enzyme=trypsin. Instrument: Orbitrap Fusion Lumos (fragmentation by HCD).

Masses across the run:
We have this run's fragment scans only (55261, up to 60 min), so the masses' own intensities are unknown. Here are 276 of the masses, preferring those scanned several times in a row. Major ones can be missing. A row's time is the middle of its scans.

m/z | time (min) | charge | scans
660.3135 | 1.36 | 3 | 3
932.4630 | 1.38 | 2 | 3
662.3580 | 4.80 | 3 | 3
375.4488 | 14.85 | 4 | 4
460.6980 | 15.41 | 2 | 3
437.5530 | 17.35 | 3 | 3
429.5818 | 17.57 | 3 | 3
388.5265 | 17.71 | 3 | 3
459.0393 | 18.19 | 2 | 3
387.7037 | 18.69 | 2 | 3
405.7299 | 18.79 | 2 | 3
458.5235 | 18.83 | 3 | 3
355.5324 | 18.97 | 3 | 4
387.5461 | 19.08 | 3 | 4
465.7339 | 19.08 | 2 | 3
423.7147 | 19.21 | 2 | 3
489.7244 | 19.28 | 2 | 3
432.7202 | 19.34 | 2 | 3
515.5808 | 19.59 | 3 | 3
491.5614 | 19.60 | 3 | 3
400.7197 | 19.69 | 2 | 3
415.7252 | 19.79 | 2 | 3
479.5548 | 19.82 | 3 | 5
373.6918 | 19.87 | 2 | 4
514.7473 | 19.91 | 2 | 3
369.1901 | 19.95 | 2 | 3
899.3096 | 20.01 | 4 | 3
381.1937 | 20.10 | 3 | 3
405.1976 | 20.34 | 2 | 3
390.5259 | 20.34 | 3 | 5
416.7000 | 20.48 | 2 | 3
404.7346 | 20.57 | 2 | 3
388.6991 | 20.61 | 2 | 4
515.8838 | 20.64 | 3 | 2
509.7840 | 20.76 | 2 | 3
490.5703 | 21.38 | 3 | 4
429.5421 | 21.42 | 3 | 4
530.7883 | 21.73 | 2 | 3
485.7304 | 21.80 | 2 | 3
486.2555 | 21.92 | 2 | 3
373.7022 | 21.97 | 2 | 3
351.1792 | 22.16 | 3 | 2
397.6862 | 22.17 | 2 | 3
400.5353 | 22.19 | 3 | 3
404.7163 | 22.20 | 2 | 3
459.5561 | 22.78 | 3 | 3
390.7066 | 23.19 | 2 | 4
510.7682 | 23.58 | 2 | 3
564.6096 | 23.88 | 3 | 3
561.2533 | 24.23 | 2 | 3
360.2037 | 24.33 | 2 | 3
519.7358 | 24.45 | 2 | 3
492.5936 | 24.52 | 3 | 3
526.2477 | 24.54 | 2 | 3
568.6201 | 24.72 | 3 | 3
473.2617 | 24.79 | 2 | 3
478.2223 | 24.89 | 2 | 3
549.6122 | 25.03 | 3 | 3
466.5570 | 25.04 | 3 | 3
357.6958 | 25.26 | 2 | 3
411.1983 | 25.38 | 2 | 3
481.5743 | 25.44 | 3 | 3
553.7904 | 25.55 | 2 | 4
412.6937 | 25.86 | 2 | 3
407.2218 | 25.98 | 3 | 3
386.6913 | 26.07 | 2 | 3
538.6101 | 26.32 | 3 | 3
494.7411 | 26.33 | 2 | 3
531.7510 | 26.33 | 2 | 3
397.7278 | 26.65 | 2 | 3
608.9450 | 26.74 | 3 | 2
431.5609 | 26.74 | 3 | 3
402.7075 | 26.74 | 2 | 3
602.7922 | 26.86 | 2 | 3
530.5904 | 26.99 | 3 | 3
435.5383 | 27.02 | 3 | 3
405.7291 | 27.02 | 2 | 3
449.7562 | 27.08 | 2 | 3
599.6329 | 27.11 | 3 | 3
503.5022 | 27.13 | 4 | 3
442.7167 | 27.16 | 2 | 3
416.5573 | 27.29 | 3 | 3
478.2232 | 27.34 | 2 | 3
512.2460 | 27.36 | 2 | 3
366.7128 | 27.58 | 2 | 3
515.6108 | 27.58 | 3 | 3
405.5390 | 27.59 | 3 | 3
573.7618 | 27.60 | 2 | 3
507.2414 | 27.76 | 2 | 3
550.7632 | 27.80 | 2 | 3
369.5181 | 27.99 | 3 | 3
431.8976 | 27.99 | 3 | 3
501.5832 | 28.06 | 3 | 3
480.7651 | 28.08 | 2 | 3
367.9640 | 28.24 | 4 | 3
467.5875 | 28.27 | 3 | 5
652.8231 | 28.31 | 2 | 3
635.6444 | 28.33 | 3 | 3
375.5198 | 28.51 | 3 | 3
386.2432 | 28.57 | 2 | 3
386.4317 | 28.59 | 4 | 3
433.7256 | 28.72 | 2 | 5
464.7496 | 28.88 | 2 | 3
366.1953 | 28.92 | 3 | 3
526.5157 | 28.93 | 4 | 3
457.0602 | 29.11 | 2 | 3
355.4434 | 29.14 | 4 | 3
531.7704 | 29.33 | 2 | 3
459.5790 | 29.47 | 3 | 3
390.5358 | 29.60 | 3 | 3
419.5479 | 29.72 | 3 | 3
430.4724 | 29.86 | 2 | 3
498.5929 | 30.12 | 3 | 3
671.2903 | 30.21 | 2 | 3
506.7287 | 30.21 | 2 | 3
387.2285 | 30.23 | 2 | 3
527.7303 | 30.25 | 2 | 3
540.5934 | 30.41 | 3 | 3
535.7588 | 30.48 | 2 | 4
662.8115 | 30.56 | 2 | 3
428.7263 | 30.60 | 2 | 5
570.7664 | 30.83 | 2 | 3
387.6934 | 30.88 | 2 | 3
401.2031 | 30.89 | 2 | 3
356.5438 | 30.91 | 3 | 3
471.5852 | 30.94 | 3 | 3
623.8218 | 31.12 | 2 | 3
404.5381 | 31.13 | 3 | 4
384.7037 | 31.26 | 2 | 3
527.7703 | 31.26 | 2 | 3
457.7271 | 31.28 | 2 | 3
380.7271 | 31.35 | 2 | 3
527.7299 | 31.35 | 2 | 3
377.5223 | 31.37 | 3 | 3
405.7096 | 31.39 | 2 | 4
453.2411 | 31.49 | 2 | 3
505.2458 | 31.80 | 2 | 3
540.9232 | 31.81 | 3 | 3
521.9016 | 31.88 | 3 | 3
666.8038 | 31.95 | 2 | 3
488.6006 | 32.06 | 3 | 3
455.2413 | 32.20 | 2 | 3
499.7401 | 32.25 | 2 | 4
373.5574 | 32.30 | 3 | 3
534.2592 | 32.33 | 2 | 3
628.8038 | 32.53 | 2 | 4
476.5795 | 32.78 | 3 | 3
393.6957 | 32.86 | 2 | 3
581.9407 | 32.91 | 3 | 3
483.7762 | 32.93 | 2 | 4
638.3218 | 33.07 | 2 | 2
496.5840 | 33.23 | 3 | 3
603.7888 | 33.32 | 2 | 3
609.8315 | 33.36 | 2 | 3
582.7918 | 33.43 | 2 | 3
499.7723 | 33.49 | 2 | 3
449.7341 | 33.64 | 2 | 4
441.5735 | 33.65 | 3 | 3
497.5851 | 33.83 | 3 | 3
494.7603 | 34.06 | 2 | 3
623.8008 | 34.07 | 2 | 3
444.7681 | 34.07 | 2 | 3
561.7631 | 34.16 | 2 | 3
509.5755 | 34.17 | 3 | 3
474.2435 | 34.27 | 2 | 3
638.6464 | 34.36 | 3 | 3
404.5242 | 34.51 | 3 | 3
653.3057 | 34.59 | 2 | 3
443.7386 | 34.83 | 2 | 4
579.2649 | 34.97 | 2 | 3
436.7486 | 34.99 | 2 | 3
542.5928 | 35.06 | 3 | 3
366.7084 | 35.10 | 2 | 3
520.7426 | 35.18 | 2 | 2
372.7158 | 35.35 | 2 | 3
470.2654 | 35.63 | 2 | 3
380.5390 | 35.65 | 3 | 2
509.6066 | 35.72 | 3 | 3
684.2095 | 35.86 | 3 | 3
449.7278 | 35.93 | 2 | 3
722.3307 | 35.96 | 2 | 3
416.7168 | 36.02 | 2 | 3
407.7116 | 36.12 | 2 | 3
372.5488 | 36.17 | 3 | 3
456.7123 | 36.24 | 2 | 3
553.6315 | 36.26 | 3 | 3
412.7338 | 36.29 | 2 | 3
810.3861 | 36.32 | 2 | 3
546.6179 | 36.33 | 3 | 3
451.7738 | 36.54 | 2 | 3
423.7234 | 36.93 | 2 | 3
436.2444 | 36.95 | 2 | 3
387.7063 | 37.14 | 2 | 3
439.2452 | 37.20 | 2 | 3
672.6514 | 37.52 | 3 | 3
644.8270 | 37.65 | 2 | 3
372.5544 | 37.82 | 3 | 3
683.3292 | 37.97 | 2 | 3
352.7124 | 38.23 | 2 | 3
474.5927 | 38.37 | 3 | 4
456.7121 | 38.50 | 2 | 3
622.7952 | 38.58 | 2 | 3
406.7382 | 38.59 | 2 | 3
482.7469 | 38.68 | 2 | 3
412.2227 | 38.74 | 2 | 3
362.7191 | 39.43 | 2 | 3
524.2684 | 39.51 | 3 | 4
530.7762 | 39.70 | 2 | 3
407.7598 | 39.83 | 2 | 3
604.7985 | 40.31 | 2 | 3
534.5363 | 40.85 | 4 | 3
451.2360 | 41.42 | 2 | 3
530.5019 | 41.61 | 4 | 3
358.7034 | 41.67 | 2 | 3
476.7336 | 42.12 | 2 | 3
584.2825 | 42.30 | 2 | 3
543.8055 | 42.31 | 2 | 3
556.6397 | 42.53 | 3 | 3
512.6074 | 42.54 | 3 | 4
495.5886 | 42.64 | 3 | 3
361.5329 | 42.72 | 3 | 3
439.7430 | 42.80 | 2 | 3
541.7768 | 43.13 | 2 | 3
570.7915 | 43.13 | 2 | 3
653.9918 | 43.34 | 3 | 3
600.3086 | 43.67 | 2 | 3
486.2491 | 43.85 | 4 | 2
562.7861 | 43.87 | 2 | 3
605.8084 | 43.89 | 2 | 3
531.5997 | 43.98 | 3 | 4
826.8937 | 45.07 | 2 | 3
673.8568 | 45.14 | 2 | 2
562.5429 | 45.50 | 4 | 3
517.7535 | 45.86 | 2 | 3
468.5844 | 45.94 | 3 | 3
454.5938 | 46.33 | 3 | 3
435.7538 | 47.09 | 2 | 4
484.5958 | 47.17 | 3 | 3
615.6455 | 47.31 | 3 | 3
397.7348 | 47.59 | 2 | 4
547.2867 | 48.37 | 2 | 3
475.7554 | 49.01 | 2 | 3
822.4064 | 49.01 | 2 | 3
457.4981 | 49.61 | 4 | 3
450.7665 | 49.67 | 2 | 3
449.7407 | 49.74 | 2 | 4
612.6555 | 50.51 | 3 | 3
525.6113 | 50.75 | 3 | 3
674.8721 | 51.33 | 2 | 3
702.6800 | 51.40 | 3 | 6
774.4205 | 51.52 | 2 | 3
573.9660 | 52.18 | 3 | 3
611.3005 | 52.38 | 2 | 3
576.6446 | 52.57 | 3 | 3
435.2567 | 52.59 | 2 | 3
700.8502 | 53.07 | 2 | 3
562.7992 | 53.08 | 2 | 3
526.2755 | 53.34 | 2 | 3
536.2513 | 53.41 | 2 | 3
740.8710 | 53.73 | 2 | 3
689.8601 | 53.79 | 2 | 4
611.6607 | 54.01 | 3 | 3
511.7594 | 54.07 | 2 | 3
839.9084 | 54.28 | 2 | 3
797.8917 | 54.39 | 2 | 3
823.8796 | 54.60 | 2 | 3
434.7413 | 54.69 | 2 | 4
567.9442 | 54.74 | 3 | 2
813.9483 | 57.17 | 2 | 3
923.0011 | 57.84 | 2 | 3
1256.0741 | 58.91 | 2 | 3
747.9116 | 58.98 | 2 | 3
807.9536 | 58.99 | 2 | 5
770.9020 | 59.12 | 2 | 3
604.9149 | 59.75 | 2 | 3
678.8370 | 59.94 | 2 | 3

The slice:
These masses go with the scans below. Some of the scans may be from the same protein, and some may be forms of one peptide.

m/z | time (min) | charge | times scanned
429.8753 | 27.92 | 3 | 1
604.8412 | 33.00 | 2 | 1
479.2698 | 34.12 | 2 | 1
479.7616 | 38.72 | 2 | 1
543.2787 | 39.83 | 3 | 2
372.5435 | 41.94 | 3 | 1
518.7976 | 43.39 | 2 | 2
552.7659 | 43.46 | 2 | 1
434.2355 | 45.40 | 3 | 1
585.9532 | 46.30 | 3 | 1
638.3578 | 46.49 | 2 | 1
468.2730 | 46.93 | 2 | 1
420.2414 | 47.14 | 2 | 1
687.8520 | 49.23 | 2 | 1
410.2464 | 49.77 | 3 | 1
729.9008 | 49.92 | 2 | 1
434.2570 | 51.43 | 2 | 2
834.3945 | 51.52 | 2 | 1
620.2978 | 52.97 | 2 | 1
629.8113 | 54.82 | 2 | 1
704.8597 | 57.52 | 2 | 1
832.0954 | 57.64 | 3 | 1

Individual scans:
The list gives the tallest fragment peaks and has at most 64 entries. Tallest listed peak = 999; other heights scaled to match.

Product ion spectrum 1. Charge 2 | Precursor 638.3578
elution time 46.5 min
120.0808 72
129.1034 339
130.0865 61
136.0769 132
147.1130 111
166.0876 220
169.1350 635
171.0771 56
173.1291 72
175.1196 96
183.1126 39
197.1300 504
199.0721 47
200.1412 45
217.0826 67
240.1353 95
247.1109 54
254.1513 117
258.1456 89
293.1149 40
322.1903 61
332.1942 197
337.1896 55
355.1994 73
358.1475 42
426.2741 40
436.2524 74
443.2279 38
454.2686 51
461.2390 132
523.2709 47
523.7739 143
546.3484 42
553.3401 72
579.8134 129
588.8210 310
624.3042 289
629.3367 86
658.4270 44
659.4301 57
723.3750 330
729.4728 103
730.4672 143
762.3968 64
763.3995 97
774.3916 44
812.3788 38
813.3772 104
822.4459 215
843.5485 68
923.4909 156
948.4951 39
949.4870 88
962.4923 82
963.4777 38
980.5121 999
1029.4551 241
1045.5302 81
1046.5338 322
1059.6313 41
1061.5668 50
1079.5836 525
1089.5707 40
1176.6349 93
Peptide: VPVGTVVYEGQK (0.99)
Identified fragments: 980.5121 (y9), 169.1350 (a2), 1079.5836 (y10), 197.1300 (b2), 129.1034 (y1-H2O), 723.3750 (y6), 588.8210 (y11^2), 624.3042 (y5), 822.4459 (y7), 332.1942 (y3), 923.4909 (y8), 461.2390 (y4), 136.0769 (imm(Y)), 579.8134 (y11-H2O^2), 254.1513 (internal PVG), 147.1130 (y1), 1176.6349 (y11), 258.1456 (y2-NH3), 962.4923 (y9-H2O), 355.1994 (internal PVGT), 553.3401 (b6), 130.0865 (y1-NH3), 454.2686 (b5), 1061.5668 (y10-H2O), 293.1149 (internal YE), 426.2741 (a5), 443.2279 (y4-H2O), 963.4777 (y9-NH3)

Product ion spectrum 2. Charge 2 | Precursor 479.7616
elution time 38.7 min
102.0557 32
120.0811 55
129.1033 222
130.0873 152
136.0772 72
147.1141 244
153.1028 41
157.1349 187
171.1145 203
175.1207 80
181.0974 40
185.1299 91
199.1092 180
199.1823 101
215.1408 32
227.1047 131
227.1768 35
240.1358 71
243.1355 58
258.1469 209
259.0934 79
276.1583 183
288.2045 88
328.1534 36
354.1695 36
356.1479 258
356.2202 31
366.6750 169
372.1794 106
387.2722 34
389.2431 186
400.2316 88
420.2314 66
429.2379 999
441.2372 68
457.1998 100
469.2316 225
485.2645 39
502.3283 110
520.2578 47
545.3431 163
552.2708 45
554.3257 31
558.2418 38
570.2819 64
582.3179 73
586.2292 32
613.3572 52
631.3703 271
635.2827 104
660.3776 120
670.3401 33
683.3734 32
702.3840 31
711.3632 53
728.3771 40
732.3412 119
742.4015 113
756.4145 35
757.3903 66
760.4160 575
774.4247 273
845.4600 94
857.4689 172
Peptide: TPQ(deam)EIIEK (0.99)
Identified fragments: 429.2379 (y7^2), 760.4160 (y6), 631.3703 (y5), 356.1479 (internal PQ(deam)E), 147.1141 (y1), 469.2316 (internal PQ(deam)EI), 129.1033 (y1-H2O), 258.1469 (y2-H2O), 171.1145 (a2), 389.2431 (y3), 276.1583 (y2), 199.1092 (b2), 857.4689 (y7), 130.0873 (y1-NH3), 227.1047 (internal PQ(deam)), 742.4015 (y6-H2O), 502.3283 (y4), 372.1794 (internal Q(deam)EI), 199.1823 (internal II-CO), 457.1998 (b4), 259.0934 (internal Q(deam)E), 582.3179 (internal PQ(deam)EII), 420.2314 (y7-H2O^2), 570.2819 (b5), 243.1355 (internal EI), 711.3632 (internal PQ(deam)EIIE), 613.3572 (y5-H2O), 552.2708 (b5-H2O), 181.0974 (b2-H2O), 485.2645 (internal Q(deam)EII), 328.1534 (b3), 354.1695 (internal Q(deam)EI-H2O), 227.1768 (internal II), 683.3734 (b6), 215.1408 (internal EI-CO), 102.0557 (imm(E)), 356.2202 (internal EII)

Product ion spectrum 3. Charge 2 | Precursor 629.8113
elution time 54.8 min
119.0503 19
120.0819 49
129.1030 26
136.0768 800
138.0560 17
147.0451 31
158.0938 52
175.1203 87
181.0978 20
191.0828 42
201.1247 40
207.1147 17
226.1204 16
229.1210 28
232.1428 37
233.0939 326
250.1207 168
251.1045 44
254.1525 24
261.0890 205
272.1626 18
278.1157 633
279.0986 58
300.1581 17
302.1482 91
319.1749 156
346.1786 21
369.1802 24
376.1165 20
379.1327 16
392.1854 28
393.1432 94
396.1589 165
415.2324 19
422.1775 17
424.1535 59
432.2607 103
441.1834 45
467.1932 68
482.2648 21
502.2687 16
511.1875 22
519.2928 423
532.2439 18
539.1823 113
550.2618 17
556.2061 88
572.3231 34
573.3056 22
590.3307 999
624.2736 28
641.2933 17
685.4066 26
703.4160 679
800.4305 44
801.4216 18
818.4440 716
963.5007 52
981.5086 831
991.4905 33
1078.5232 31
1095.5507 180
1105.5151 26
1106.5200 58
Peptide: YNYDIASISGR (0.99)
Identified fragments: 590.3307 (y6), 981.5086 (y9), 136.0768 (imm(Y)), 818.4440 (y8), 703.4160 (y7), 278.1157 (b2), 519.2928 (y5), 261.0890 (b2-NH3), 1095.5507 (y10), 250.1207 (a2), 319.1749 (y3), 539.1823 (b4-NH3), 432.2607 (y4), 393.1432 (internal NYD), 302.1482 (y3-NH3), 556.2061 (b4), 175.1203 (y1), 424.1535 (b3-NH3), 279.0986 (internal YD), 158.0938 (y1-NH3), 963.5007 (y9-H2O), 441.1834 (b3), 800.4305 (y8-H2O), 251.1045 (internal YD-CO), 201.1247 (internal SI), 232.1428 (y2), 572.3231 (y6-H2O), 1078.5232 (y10-NH3), 392.1854 (internal YDI), 229.1210 (internal DI), 685.4066 (y7-H2O), 254.1525 (internal IAS-H2O), 573.3056 (y6-NH3), 415.2324 (y4-NH3), 272.1626 (internal IAS), 801.4216 (y8-NH3), 300.1581 (internal DIA), 502.2687 (y5-NH3)

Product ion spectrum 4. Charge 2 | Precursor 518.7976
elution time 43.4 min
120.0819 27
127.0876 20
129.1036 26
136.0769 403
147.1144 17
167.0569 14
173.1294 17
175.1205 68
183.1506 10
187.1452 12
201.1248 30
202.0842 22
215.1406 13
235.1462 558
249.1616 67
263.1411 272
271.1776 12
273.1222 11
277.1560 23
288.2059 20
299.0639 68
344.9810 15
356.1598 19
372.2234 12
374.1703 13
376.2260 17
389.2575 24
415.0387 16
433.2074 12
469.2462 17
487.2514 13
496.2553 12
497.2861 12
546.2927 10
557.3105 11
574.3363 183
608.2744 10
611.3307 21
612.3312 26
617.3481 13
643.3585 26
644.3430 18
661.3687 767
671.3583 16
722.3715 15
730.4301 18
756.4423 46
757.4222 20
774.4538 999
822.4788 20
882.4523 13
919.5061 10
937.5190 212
Peptide: VYLSGQTIR (0.99)
Identified fragments: 774.4538 (y7), 661.3687 (y6), 235.1462 (a2), 136.0769 (imm(Y)), 263.1411 (b2), 937.5190 (y8), 574.3363 (y5), 175.1205 (y1), 249.1616 (internal YL-CO), 756.4423 (y7-H2O), 201.1248 (internal LS), 643.3585 (y6-H2O), 389.2575 (y3), 277.1560 (internal YL), 757.4222 (y7-NH3), 288.2059 (y2), 644.3430 (y6-NH3), 173.1294 (internal LS-CO), 376.2260 (b3), 215.1406 (internal TI), 374.1703 (internal SGQT), 187.1452 (internal TI-CO), 271.1776 (y2-NH3), 372.2234 (y3-NH3), 557.3105 (y5-NH3), 273.1222 (internal SGQ), 919.5061 (y8-H2O)

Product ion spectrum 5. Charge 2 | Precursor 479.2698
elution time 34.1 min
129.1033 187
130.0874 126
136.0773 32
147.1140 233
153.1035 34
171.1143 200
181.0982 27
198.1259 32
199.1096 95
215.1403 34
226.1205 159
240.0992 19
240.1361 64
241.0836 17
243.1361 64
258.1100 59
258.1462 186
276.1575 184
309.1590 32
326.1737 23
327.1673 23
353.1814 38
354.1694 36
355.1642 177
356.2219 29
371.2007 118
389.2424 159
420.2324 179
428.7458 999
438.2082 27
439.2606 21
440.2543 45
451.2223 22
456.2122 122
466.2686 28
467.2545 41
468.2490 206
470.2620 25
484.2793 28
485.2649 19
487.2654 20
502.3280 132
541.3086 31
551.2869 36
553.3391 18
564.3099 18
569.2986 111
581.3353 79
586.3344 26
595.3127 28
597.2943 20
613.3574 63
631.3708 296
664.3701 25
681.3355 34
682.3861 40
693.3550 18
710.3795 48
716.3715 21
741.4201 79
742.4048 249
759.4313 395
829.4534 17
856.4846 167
Against scan 2, this peptide measures about 0.98 Da lighter. Shared peaks include scan 2's b2, y1, y2, y3, y4 and y5. Shifted by that mass: scan 2's b3 to 327.1673, b4 to 456.2122, b5 to 569.2986, b6 to 682.3861, y6 to 759.4313.
Peptide: TPQEIIEK (0.99)
Identified fragments: 428.7458 (y7^2), 759.4313 (y6), 631.3708 (y5), 742.4048 (y6-NH3), 147.1140 (y1), 468.2490 (internal PQEI), 171.1143 (a2), 129.1033 (y1-H2O), 258.1462 (y2-H2O), 276.1575 (y2), 420.2324 (y7-NH3^2), 355.1642 (internal PQE), 856.4846 (y7), 389.2424 (y3), 226.1205 (internal PQ), 502.3280 (y4), 130.0874 (y1-NH3), 456.2122 (b4), 569.2986 (b5), 199.1096 (b2), 581.3353 (internal PQEII), 741.4201 (y6-H2O), 243.1361 (internal EI), 613.3574 (y5-H2O), 258.1100 (internal QE), 710.3795 (internal PQEIIE), 682.3861 (b6), 551.2869 (b5-H2O), 215.1403 (internal EI-CO), 198.1259 (internal PQ-CO), 309.1590 (b3-H2O), 356.2219 (internal EII), 484.2793 (internal QEII), 181.0982 (b2-H2O), 664.3701 (b6-H2O), 470.2620 (prec-H2O^2), 327.1673 (b3), 240.0992 (internal QE-H2O), 485.2649 (internal EIIE)

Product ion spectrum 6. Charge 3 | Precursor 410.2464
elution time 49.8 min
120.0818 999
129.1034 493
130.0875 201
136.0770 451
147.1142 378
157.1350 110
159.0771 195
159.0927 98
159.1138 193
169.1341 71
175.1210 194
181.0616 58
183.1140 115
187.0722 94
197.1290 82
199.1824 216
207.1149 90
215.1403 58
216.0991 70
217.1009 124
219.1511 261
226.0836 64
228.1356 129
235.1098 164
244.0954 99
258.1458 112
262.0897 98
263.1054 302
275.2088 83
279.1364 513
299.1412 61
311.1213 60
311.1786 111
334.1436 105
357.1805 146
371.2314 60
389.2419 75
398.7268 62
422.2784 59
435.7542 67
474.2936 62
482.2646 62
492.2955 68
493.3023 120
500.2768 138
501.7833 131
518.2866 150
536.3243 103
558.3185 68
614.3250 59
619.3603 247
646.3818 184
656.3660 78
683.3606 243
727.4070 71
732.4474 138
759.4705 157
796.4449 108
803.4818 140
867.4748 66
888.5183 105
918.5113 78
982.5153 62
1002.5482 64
Peptide: ILNELKEIEK (0.99)
Identified fragments: 129.1034 (y1-H2O), 147.1142 (y1), 199.1824 (a2), 130.0875 (y1-NH3), 646.3818 (y5), 759.4705 (y6), 518.2866 (y4), 357.1805 (internal LNE), 500.2768 (y4-H2O), 501.7833 (y8^2), 258.1458 (y2-H2O), 888.5183 (y7), 389.2419 (y3), 558.3185 (y9^2), 435.7542 (y7-H2O^2), 1002.5482 (y8), 371.2314 (y3-H2O)
Likely co-fragmented peptide: VFDAIM(ox)NFKK (3+, m/z 410.22): 275.2088 (y2), 422.2784 (y3), 536.3243 (y4), 683.3606 (y5), 796.4449 (y6), 982.5153 (y8)

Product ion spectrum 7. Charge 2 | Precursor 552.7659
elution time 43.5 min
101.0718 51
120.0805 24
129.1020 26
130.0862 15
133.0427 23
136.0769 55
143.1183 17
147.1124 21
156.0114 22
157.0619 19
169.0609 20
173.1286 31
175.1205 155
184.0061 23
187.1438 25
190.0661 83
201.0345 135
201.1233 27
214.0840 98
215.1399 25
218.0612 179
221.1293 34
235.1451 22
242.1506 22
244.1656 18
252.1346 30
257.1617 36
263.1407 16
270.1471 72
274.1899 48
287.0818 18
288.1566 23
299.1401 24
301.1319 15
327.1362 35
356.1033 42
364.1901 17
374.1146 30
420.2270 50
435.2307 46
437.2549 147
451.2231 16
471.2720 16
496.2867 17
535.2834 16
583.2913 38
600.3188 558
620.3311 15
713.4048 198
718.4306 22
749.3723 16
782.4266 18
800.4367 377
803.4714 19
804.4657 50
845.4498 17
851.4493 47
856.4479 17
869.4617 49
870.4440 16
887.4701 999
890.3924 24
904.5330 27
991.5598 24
Peptide: GC(cam)SSIYYVR (0.99)
Identified fragments: 887.4701 (y7), 600.3188 (y4), 800.4367 (y6), 713.4048 (y5), 218.0612 (b2), 175.1205 (y1), 437.2549 (y3), 190.0661 (a2), 270.1471 (internal SSI-H2O), 136.0769 (imm(Y)), 420.2270 (y3-NH3), 869.4617 (y7-H2O), 274.1899 (y2), 435.2307 (y7-H2O^2), 583.2913 (y4-NH3), 257.1617 (y2-NH3), 327.1362 (internal YY), 173.1286 (internal SI-CO), 374.1146 (b4-H2O), 201.1233 (internal SI), 299.1401 (internal YY-CO), 288.1566 (internal SSI), 133.0427 (imm(C(cam))), 235.1451 (internal YV-CO), 287.0818 (b3-H2O), 782.4266 (y6-H2O), 364.1901 (internal SIY), 263.1407 (internal YV), 451.2231 (internal SSIY), 870.4440 (y7-NH3)

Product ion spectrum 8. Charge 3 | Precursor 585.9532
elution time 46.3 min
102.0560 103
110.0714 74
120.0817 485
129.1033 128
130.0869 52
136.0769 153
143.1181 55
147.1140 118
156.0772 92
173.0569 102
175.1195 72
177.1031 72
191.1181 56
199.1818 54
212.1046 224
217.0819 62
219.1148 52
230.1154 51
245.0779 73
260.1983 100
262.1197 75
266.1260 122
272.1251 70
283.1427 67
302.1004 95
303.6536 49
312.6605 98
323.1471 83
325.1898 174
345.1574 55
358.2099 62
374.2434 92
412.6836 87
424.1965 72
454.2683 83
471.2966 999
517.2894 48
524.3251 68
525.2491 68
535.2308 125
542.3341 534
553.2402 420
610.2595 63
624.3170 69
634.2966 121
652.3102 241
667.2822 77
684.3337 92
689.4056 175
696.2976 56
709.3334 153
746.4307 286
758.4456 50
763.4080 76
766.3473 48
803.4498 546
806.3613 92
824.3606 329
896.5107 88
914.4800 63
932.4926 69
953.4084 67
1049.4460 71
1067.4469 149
Peptide: AGHGTQ(deam)VGDEGGFAPNLK (0.99)
Identified fragments: 471.2966 (y4), 803.4498 (y8), 542.3341 (y5), 120.0817 (imm(F)), 553.2402 (b6), 824.3606 (b9), 746.4307 (y7), 652.3102 (b7), 212.1046 (internal PN), 689.4056 (y6), 325.1898 (internal PNL), 709.3334 (b8), 1067.4469 (b12), 129.1033 (y1-H2O), 535.2308 (b6-H2O), 266.1260 (b3), 634.2966 (b7-H2O), 147.1140 (y1), 102.0560 (imm(E)), 173.0569 (internal GD), 260.1983 (y2), 302.1004 (internal GDE), 374.2434 (y3), 412.6836 (b9^2), 323.1471 (b4), 454.2683 (y4-NH3), 262.1197 (internal GGF), 110.0714 (imm(H)), 245.0779 (internal DE), 424.1965 (b5), 1049.4460 (b12-H2O), 272.1251 (internal VGD), 932.4926 (y9), 624.3170 (a7), 525.2491 (a6), 953.4084 (b10), 283.1427 (internal APN), 914.4800 (y9-H2O), 217.0819 (internal DE-CO), 191.1181 (internal FA-CO), 219.1148 (internal FA), 130.0869 (y1-NH3)

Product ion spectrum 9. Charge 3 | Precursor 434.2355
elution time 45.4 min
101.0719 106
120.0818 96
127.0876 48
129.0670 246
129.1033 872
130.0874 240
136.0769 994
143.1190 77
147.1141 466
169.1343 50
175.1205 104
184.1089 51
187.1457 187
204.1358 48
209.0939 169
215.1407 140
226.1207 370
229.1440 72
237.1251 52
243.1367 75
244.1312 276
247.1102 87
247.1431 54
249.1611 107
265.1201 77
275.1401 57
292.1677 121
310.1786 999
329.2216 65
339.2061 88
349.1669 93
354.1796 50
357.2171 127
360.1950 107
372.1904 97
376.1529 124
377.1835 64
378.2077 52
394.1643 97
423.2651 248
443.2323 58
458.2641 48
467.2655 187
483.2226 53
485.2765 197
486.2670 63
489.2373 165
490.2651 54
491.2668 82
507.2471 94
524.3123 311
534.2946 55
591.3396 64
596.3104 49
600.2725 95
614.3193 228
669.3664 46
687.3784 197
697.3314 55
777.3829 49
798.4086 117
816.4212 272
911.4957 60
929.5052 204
Peptide: GADKIEYTIYK (0.99)
Identified fragments: 310.1786 (y2), 136.0769 (imm(Y)), 129.1033 (y1-H2O), 147.1141 (y1), 524.3123 (y4), 244.1312 (internal DK), 816.4212 (y6), 423.2651 (y3), 129.0670 (b2), 130.0874 (y1-NH3), 614.3193 (b6), 929.5052 (y7), 485.2765 (b5), 687.3784 (y5), 467.2655 (b5-H2O), 187.1457 (internal TI-CO), 215.1407 (internal TI), 357.2171 (internal DKI), 376.1529 (internal EYT-H2O), 292.1677 (y2-H2O), 798.4086 (y6-H2O), 360.1950 (internal YTI-H2O), 101.0719 (a2), 372.1904 (b4), 394.1643 (internal EYT), 507.2471 (internal IEYT), 247.1102 (internal YT-H2O), 265.1201 (internal YT), 243.1367 (internal IE), 911.4957 (y7-H2O), 534.2946 (internal KIEY), 237.1251 (internal YT-CO), 378.2077 (internal YTI), 354.1796 (b4-H2O), 777.3829 (b7), 596.3104 (b6-H2O), 669.3664 (y5-H2O)

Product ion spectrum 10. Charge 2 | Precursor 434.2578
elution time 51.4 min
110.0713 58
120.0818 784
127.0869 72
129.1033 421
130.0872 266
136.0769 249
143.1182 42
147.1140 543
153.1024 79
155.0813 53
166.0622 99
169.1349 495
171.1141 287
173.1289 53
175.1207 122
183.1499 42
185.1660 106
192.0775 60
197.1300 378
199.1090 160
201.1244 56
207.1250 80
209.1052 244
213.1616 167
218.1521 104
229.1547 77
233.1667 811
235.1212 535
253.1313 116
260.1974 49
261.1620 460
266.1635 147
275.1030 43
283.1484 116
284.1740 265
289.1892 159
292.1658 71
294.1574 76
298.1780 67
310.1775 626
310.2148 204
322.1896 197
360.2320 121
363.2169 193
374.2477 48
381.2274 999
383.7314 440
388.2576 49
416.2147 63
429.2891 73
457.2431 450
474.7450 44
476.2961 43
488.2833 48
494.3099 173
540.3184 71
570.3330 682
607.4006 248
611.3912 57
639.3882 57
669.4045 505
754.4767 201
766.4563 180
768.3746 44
Peptide: TPVIFYK (0.99)
Identified fragments: 120.0818 (imm(F)), 570.3330 (y4), 310.1775 (y2), 147.1140 (y1), 669.4045 (y5), 457.2431 (y3), 383.7314 (y6^2), 129.1033 (y1-H2O), 171.1141 (a2), 130.0872 (y1-NH3), 136.0769 (imm(Y)), 310.2148 (internal PVI), 766.4563 (y6), 199.1090 (b2), 360.2320 (internal VIF), 540.3184 (b5-H2O), 292.1658 (y2-H2O), 298.1780 (b3)

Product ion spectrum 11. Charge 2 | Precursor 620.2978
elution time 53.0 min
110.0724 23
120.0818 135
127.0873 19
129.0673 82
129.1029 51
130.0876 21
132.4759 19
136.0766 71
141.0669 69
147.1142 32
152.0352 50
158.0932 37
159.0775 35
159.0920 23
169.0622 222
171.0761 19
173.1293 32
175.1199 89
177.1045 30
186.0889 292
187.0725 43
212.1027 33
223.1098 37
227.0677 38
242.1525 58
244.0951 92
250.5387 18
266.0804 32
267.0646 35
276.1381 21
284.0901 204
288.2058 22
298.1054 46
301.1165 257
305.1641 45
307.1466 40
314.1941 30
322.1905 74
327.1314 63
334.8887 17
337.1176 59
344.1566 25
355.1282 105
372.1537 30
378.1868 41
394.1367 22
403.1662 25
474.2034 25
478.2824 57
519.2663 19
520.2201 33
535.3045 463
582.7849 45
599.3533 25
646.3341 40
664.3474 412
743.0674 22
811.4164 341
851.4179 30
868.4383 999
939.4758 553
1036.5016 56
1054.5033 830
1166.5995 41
Peptide: GQDAGFEGGVFR (0.99)
Identified fragments: 868.4383 (y8), 1054.5033 (y10), 939.4758 (y9), 535.3045 (y5), 664.3474 (y6), 811.4164 (y7), 186.0889 (b2), 301.1165 (b3), 169.0622 (b2-NH3), 284.0901 (b3-NH3), 120.0818 (imm(F)), 355.1282 (b4-NH3), 244.0951 (internal QD), 175.1199 (y1), 129.0673 (internal AG), 322.1905 (y2), 478.2824 (y4), 1036.5016 (y10-H2O), 582.7849 (y11-H2O^2), 305.1641 (y2-NH3), 187.0725 (internal DA), 646.3341 (y6-H2O), 158.0932 (a2), 159.0775 (internal DA-CO), 372.1537 (b4), 851.4179 (y8-NH3), 344.1566 (a4), 276.1381 (internal AGF)

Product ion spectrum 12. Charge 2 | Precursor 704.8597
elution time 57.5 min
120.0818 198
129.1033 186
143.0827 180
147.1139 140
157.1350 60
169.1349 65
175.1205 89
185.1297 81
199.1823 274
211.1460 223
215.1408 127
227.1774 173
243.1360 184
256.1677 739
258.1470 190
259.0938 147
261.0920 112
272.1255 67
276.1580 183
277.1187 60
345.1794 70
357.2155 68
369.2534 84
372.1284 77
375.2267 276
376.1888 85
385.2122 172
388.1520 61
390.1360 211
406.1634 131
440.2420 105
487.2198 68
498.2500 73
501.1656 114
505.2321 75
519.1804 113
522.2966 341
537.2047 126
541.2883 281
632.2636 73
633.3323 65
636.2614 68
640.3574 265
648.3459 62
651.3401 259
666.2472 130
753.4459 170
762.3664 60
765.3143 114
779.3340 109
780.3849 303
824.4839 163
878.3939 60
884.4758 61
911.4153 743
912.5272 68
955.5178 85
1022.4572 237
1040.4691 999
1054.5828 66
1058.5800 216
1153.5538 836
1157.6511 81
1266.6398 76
Peptide: AAILEMEEFVEK (0.99)
Identified fragments: 1040.4691 (y8), 1153.5538 (y9), 256.1677 (b3), 522.2966 (y4), 780.3849 (y6), 375.2267 (y3), 199.1823 (internal IL-CO), 651.3401 (y5), 1022.4572 (y8-H2O), 390.1360 (internal EME), 120.0818 (imm(F)), 258.1470 (y2-H2O), 129.1033 (y1-H2O), 243.1360 (internal LE), 276.1580 (y2), 143.0827 (b2), 227.1774 (internal IL), 259.0938 (internal EE), 147.1139 (y1), 406.1634 (internal EEF), 215.1408 (internal LE-CO), 537.2047 (internal MEEF), 519.1804 (internal EMEE), 261.0920 (internal EM), 376.1888 (internal EFV), 369.2534 (b4), 185.1297 (internal AI), 372.1284 (internal EME-H2O), 1266.6398 (y10), 505.2321 (internal EEFV), 357.2155 (y3-H2O), 633.3323 (y5-H2O), 388.1520 (internal EEF-H2O), 157.1350 (internal AI-CO), 277.1187 (internal EF), 762.3664 (y6-H2O)

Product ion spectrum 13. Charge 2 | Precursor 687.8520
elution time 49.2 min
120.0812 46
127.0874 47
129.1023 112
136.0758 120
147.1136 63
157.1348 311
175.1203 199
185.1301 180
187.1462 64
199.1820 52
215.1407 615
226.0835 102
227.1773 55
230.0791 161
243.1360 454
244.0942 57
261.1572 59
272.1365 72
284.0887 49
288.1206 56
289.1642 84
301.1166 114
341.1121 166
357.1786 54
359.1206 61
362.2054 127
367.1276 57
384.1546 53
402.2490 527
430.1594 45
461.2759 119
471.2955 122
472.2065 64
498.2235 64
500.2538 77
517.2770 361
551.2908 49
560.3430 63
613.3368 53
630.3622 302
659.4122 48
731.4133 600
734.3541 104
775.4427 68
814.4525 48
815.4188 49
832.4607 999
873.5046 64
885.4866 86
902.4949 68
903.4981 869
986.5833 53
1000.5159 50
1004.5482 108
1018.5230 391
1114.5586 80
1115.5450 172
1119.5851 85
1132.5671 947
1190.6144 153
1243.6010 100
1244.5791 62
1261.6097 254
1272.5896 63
Peptide: IENDATTLDLNR (0.99)
Identified fragments: 832.4607 (y7), 1132.5671 (y10), 903.4981 (y8), 215.1407 (a2), 731.4133 (y6), 402.2490 (y3), 243.1360 (b2), 1018.5230 (y9), 517.2770 (y4), 630.3622 (y5), 1261.6097 (y11), 175.1203 (y1), 1115.5450 (y10-NH3), 341.1121 (internal END-H2O), 230.0791 (internal ND), 301.1166 (internal NDA), 226.0835 (internal EN-H2O), 1243.6010 (y11-H2O), 885.4866 (y8-H2O), 289.1642 (y2), 1114.5586 (y10-H2O), 500.2538 (y4-NH3), 272.1365 (y2-NH3), 472.2065 (b4), 1244.5791 (y11-NH3), 359.1206 (internal END), 244.0942 (internal EN), 288.1206 (internal DAT), 357.1786 (b3), 613.3368 (y5-NH3), 1000.5159 (y9-H2O), 814.4525 (y7-H2O), 430.1594 (internal ENDA)

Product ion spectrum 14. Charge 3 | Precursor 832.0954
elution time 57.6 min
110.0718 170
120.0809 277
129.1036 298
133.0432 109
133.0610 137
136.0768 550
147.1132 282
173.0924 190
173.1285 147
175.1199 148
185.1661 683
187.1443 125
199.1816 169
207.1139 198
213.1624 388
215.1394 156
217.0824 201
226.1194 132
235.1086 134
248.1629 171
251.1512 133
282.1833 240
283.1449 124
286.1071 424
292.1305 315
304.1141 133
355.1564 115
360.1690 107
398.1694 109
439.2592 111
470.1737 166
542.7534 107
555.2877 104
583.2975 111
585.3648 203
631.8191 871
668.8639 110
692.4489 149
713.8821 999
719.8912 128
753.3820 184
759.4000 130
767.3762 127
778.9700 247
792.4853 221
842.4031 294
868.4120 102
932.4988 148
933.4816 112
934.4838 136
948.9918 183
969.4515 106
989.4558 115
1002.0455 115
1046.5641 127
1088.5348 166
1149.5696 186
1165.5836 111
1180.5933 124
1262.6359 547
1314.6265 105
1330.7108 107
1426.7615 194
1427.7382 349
Peptide: VLSFYQIGC(cam)PPC(cam)DMIKPELVK (0.90)
Identified fragments: 713.8821 (y12^2), 185.1661 (a2), 136.0768 (imm(Y)), 1262.6359 (b11), 213.1624 (b2), 129.1036 (y1-H2O), 147.1132 (y1), 120.0809 (imm(F)), 282.1833 (b3-H2O), 585.3648 (y5), 1426.7615 (y12), 470.1737 (internal PPC(cam)D), 1165.5836 (b10), 439.2592 (internal PELV), 133.0432 (imm(C(cam)))

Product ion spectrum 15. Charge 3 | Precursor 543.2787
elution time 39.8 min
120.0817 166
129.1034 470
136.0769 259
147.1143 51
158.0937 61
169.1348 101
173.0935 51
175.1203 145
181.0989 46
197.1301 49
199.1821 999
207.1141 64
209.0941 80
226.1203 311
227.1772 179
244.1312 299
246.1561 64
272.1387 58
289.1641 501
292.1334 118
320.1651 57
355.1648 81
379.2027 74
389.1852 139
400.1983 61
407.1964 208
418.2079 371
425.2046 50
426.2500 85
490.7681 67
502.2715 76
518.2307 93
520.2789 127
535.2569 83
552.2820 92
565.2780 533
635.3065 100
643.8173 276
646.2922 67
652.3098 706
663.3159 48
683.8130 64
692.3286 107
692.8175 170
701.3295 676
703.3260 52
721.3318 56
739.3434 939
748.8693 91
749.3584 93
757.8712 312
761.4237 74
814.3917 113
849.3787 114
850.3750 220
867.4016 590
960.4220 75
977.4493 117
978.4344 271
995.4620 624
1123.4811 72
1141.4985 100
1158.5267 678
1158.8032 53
Peptide: IIDKYQQSSFEGGR (0.99)
Identified fragments: 199.1821 (a2), 739.3434 (y7), 652.3098 (y6), 1158.5267 (y10), 701.3295 (y12^2), 995.4620 (y9), 867.4016 (y8), 565.2780 (y5), 289.1641 (y3), 418.2079 (y4), 757.8712 (y13^2), 244.1312 (internal DK), 643.8173 (y11^2), 978.4344 (y9-NH3), 136.0769 (imm(Y)), 850.3750 (y8-NH3), 407.1964 (internal DKY), 227.1772 (b2), 692.8175 (y12-NH3^2), 120.0817 (imm(F)), 175.1203 (y1), 520.2789 (internal IDKY), 292.1334 (internal YQ), 977.4493 (y9-H2O), 692.3286 (y12-H2O^2), 1141.4985 (y10-NH3), 635.3065 (y11-NH3^2), 749.3584 (y13-NH3^2), 748.8693 (y13-H2O^2), 535.2569 (internal DKYQ), 761.4237 (b6), 400.1983 (y4-H2O), 158.0937 (y1-NH3), 272.1387 (y3-NH3), 721.3318 (y7-H2O)

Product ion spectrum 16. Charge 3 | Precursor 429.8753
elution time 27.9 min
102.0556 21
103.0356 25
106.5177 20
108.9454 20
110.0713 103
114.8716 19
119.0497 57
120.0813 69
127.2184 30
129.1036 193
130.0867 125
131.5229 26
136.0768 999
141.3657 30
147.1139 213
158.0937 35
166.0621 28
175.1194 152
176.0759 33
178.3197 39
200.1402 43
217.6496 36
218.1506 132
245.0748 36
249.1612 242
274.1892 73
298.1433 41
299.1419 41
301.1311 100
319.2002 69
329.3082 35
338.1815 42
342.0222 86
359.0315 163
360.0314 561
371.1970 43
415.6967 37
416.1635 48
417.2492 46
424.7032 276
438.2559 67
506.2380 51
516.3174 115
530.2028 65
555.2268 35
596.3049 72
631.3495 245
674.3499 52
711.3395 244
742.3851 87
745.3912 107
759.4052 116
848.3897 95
Peptide: YIYHDNYTAK (0.99)
Identified fragments: 136.0768 (imm(Y)), 424.7032 (y7^2), 711.3395 (y6), 249.1612 (a2), 147.1139 (y1), 129.1036 (y1-H2O), 218.1506 (y2), 130.0867 (y1-NH3), 110.0713 (imm(H)), 301.1311 (internal YH), 848.3897 (y7), 596.3049 (y5), 319.2002 (y3), 530.2028 (internal YHDN), 506.2380 (y8^2), 200.1402 (y2-H2O), 415.6967 (y7-H2O^2)

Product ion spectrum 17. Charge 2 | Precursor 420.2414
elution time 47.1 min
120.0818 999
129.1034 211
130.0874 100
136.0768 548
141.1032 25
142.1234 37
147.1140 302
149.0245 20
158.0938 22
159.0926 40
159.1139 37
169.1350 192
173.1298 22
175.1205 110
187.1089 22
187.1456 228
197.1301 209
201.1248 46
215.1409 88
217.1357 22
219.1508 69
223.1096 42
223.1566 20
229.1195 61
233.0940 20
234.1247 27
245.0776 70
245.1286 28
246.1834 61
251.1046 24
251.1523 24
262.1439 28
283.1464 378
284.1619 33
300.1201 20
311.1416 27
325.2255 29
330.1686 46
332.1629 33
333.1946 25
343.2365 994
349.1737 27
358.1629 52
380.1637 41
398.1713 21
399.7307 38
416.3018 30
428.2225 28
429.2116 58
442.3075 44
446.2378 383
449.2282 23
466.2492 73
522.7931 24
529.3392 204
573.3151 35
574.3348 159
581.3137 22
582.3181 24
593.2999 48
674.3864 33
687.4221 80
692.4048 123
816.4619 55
Peptide: FYSVPVK (0.99)
Identified fragments: 120.0818 (imm(F)), 343.2365 (y3), 136.0768 (imm(Y)), 283.1464 (a2), 147.1140 (y1), 129.1034 (y1-H2O), 197.1301 (internal VP), 529.3392 (y5), 169.1350 (internal VP-CO), 692.4048 (y6), 130.0874 (y1-NH3), 246.1834 (y2), 442.3075 (y4), 223.1096 (internal YS-CO), 380.1637 (b3-H2O), 159.1139 (internal SV-CO), 674.3864 (y6-H2O), 284.1619 (internal SVP), 325.2255 (y3-H2O), 311.1416 (b2), 251.1046 (internal YS), 187.1089 (internal SV), 398.1713 (b3), 233.0940 (internal YS-H2O)

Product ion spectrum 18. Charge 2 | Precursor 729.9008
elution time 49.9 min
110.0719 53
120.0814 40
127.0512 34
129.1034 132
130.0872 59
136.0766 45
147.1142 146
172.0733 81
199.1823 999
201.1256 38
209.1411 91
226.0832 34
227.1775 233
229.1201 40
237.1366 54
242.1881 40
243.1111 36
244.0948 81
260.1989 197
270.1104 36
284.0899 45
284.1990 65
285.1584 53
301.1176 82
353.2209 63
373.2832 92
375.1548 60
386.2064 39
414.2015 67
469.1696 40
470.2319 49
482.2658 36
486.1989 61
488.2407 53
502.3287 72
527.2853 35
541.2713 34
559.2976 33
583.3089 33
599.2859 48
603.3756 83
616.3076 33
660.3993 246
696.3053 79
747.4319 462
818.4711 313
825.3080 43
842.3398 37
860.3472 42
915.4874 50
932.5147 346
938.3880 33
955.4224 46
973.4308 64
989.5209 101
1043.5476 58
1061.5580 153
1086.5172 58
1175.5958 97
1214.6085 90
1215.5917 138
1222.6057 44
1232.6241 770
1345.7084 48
Peptide: IIGNENASGTEILK (0.99)
Identified fragments: 199.1823 (a2), 1232.6241 (y12), 747.4319 (y7), 932.5147 (y9), 818.4711 (y8), 660.3993 (y6), 227.1775 (b2), 260.1989 (y2), 1061.5580 (y10), 147.1142 (y1), 1215.5917 (y12-NH3), 129.1034 (y1-H2O), 1175.5958 (y11), 373.2832 (y3), 1214.6085 (y12-H2O), 603.3756 (y5), 301.1176 (internal GNE), 244.0948 (internal NE), 172.0733 (internal GN), 502.3287 (y4), 414.2015 (internal IGNE), 284.1990 (b3), 375.1548 (internal SGTE), 130.0872 (y1-NH3), 1086.5172 (b11), 1043.5476 (y10-H2O), 285.1584 (internal IGN), 915.4874 (y9-NH3), 1345.7084 (y13), 242.1881 (y2-H2O), 527.2853 (b5), 226.0832 (internal NE-H2O)

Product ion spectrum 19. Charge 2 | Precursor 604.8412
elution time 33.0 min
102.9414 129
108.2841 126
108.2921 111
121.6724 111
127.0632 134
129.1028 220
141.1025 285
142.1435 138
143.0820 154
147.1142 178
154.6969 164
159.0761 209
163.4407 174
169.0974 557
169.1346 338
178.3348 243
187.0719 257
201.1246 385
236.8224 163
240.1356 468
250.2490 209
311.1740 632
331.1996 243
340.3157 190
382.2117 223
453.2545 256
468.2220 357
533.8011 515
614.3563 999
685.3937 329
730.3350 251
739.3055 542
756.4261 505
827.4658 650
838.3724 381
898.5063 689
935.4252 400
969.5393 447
Peptide: AAPAAAAAPVSPSK (0.99)
Identified fragments: 614.3563 (y6), 898.5063 (y10), 827.4658 (y9), 311.1740 (b4), 169.0974 (internal AP), 533.8011 (y12^2), 756.4261 (y8), 240.1356 (b3), 969.5393 (y11), 685.3937 (y7), 141.1025 (internal AP-CO), 453.2545 (b6), 331.1996 (y3), 382.2117 (b5), 129.1028 (y1-H2O), 147.1142 (y1), 143.0820 (b2)

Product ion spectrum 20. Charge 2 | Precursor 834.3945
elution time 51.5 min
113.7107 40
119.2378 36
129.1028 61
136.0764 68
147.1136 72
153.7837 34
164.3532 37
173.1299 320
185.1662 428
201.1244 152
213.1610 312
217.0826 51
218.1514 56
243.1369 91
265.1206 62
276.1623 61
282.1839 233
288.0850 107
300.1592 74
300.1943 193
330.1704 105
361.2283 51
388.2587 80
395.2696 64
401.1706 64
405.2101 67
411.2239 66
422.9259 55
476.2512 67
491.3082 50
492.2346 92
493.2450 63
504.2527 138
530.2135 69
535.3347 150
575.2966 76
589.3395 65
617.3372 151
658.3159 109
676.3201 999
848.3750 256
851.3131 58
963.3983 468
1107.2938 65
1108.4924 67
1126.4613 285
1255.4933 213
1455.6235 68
Peptide: LVSIEYN(deam)GDPSSEEK (0.99)
Identified fragments: 676.3201 (y6), 963.3983 (y9), 185.1662 (a2), 173.1299 (internal SI-CO), 213.1610 (b2), 1126.4613 (y10), 848.3750 (y8), 282.1839 (b3-H2O), 300.1943 (b3), 201.1244 (internal SI), 658.3159 (y6-H2O), 288.0850 (internal N(deam)GD), 330.1704 (internal SIE), 492.2346 (y4), 243.1369 (internal IE), 147.1136 (y1), 530.2135 (internal PSSEE), 136.0764 (imm(Y)), 1455.6235 (y13), 401.1706 (internal PSSE), 395.2696 (b4-H2O), 129.1028 (y1-H2O), 217.0826 (internal SE)

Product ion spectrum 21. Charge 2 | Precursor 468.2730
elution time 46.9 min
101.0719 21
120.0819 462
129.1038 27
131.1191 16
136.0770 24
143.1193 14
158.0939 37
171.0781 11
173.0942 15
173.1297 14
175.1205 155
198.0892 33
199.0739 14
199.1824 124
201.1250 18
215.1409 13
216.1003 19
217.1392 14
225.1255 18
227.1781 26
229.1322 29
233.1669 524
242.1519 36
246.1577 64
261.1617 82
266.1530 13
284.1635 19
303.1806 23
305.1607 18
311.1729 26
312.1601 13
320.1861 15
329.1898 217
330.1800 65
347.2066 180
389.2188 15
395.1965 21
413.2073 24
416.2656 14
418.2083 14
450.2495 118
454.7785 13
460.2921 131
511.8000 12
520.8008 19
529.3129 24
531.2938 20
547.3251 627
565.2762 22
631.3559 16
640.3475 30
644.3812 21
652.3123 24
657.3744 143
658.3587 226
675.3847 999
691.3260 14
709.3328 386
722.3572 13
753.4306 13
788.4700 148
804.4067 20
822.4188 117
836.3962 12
Peptide: FLQSITAR (0.99)
Identified fragments: 675.3847 (y6), 547.3251 (y5), 233.1669 (a2), 120.0819 (imm(F)), 658.3587 (y6-NH3), 347.2066 (y3), 175.1205 (y1), 788.4700 (y7), 657.3744 (y6-H2O), 460.2921 (y4), 261.1617 (b2), 330.1800 (y3-NH3), 246.1577 (y2), 158.0939 (y1-NH3), 242.1519 (internal LQ), 198.0892 (internal QS-H2O), 229.1322 (y2-NH3), 529.3129 (y5-H2O), 101.0719 (imm(Q)), 216.1003 (internal QS), 201.1250 (internal SI), 173.0942 (internal TA), 389.2188 (b3), 173.1297 (internal SI-CO), 215.1409 (internal IT)

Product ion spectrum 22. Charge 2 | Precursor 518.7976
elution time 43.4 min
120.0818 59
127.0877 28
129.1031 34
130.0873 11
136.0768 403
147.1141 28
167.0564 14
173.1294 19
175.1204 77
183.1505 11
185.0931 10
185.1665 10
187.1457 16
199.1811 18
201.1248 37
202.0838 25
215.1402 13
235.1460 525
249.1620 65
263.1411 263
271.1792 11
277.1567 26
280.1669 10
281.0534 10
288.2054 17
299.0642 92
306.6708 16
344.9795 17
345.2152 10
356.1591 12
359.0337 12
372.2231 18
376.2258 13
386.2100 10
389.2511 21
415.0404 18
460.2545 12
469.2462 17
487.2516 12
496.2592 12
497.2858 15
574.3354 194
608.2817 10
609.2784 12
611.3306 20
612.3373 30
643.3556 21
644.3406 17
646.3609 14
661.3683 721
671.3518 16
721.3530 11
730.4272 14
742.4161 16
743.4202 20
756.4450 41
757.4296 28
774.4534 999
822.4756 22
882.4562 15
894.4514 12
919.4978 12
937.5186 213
The same precursor as scan 4 and at about the same time. The peaks in common include that scan's b3, y1, y2, y3, y5, y6, y7 and y8.
Peptide: VYLSGQTIR (0.99)
Identified fragments: 774.4534 (y7), 661.3683 (y6), 235.1460 (a2), 136.0768 (imm(Y)), 263.1411 (b2), 937.5186 (y8), 574.3354 (y5), 175.1204 (y1), 249.1620 (internal YL-CO), 756.4450 (y7-H2O), 201.1248 (internal LS), 757.4296 (y7-NH3), 277.1567 (internal YL), 643.3556 (y6-H2O), 389.2511 (y3), 173.1294 (internal LS-CO), 372.2231 (y3-NH3), 644.3406 (y6-NH3), 288.2054 (y2), 187.1457 (internal TI-CO), 215.1402 (internal TI), 376.2258 (b3), 460.2545 (y8-H2O^2), 271.1792 (y2-NH3)

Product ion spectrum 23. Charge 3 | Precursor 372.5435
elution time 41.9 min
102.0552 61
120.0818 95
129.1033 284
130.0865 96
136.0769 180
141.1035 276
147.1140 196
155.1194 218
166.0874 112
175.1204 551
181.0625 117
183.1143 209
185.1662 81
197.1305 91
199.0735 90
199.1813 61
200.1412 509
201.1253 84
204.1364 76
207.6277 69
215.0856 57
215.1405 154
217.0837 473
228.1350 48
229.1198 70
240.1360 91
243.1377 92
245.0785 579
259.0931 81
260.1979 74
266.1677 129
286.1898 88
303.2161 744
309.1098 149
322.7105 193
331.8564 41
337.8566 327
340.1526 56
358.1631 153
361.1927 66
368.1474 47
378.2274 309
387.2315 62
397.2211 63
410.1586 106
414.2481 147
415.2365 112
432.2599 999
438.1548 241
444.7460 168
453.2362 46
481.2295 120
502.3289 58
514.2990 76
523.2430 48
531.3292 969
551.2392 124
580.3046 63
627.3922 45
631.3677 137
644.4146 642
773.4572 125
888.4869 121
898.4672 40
Peptide: NIDELVEKR (0.99)
Identified fragments: 432.2599 (y3), 531.3292 (y4), 303.2161 (y2), 644.4146 (y5), 245.0785 (internal DE), 175.1204 (y1), 200.1412 (a2), 217.0837 (internal DE-CO), 378.2274 (y6-H2O^2), 322.7105 (y5^2), 444.7460 (y7^2), 215.1405 (internal EL-CO), 358.1631 (internal IDE), 414.2481 (y3-H2O), 266.1677 (y4^2), 773.4572 (y6), 888.4869 (y7), 415.2365 (y3-NH3), 243.1377 (internal EL), 286.1898 (y2-NH3), 201.1253 (internal ID-CO), 514.2990 (y4-NH3), 229.1198 (internal ID), 207.6277 (y3-H2O^2), 387.2315 (y6^2), 102.0552 (imm(E)), 340.1526 (internal IDE-H2O), 228.1350 (b2), 627.3922 (y5-NH3)

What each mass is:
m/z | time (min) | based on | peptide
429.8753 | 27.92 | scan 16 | YIYHDNYTAK
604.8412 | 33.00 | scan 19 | AAPAAAAAPVSPSK
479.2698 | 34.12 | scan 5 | TPQEIIEK
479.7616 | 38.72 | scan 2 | TPQ(deam)EIIEK
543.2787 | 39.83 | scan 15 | IIDKYQQSSFEGGR
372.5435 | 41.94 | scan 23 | NIDELVEKR
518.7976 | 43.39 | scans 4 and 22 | VYLSGQTIR
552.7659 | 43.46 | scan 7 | GC(cam)SSIYYVR
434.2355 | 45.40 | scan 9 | GADKIEYTIYK
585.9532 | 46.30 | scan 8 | AGHGTQ(deam)VGDEGGFAPNLK
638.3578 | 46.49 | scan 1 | VPVGTVVYEGQK
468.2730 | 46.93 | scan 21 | FLQSITAR
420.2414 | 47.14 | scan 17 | FYSVPVK
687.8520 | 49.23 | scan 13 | IENDATTLDLNR
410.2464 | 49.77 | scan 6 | ILNELKEIEK
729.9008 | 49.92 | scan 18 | IIGNENASGTEILK
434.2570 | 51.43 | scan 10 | TPVIFYK
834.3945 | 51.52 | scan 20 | LVSIEYN(deam)GDPSSEEK
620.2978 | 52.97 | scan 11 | GQDAGFEGGVFR
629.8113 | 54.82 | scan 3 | YNYDIASISGR
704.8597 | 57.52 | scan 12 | AAILEMEEFVEK
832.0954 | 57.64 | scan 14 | VLSFYQIGC(cam)PPC(cam)DMIKPELVK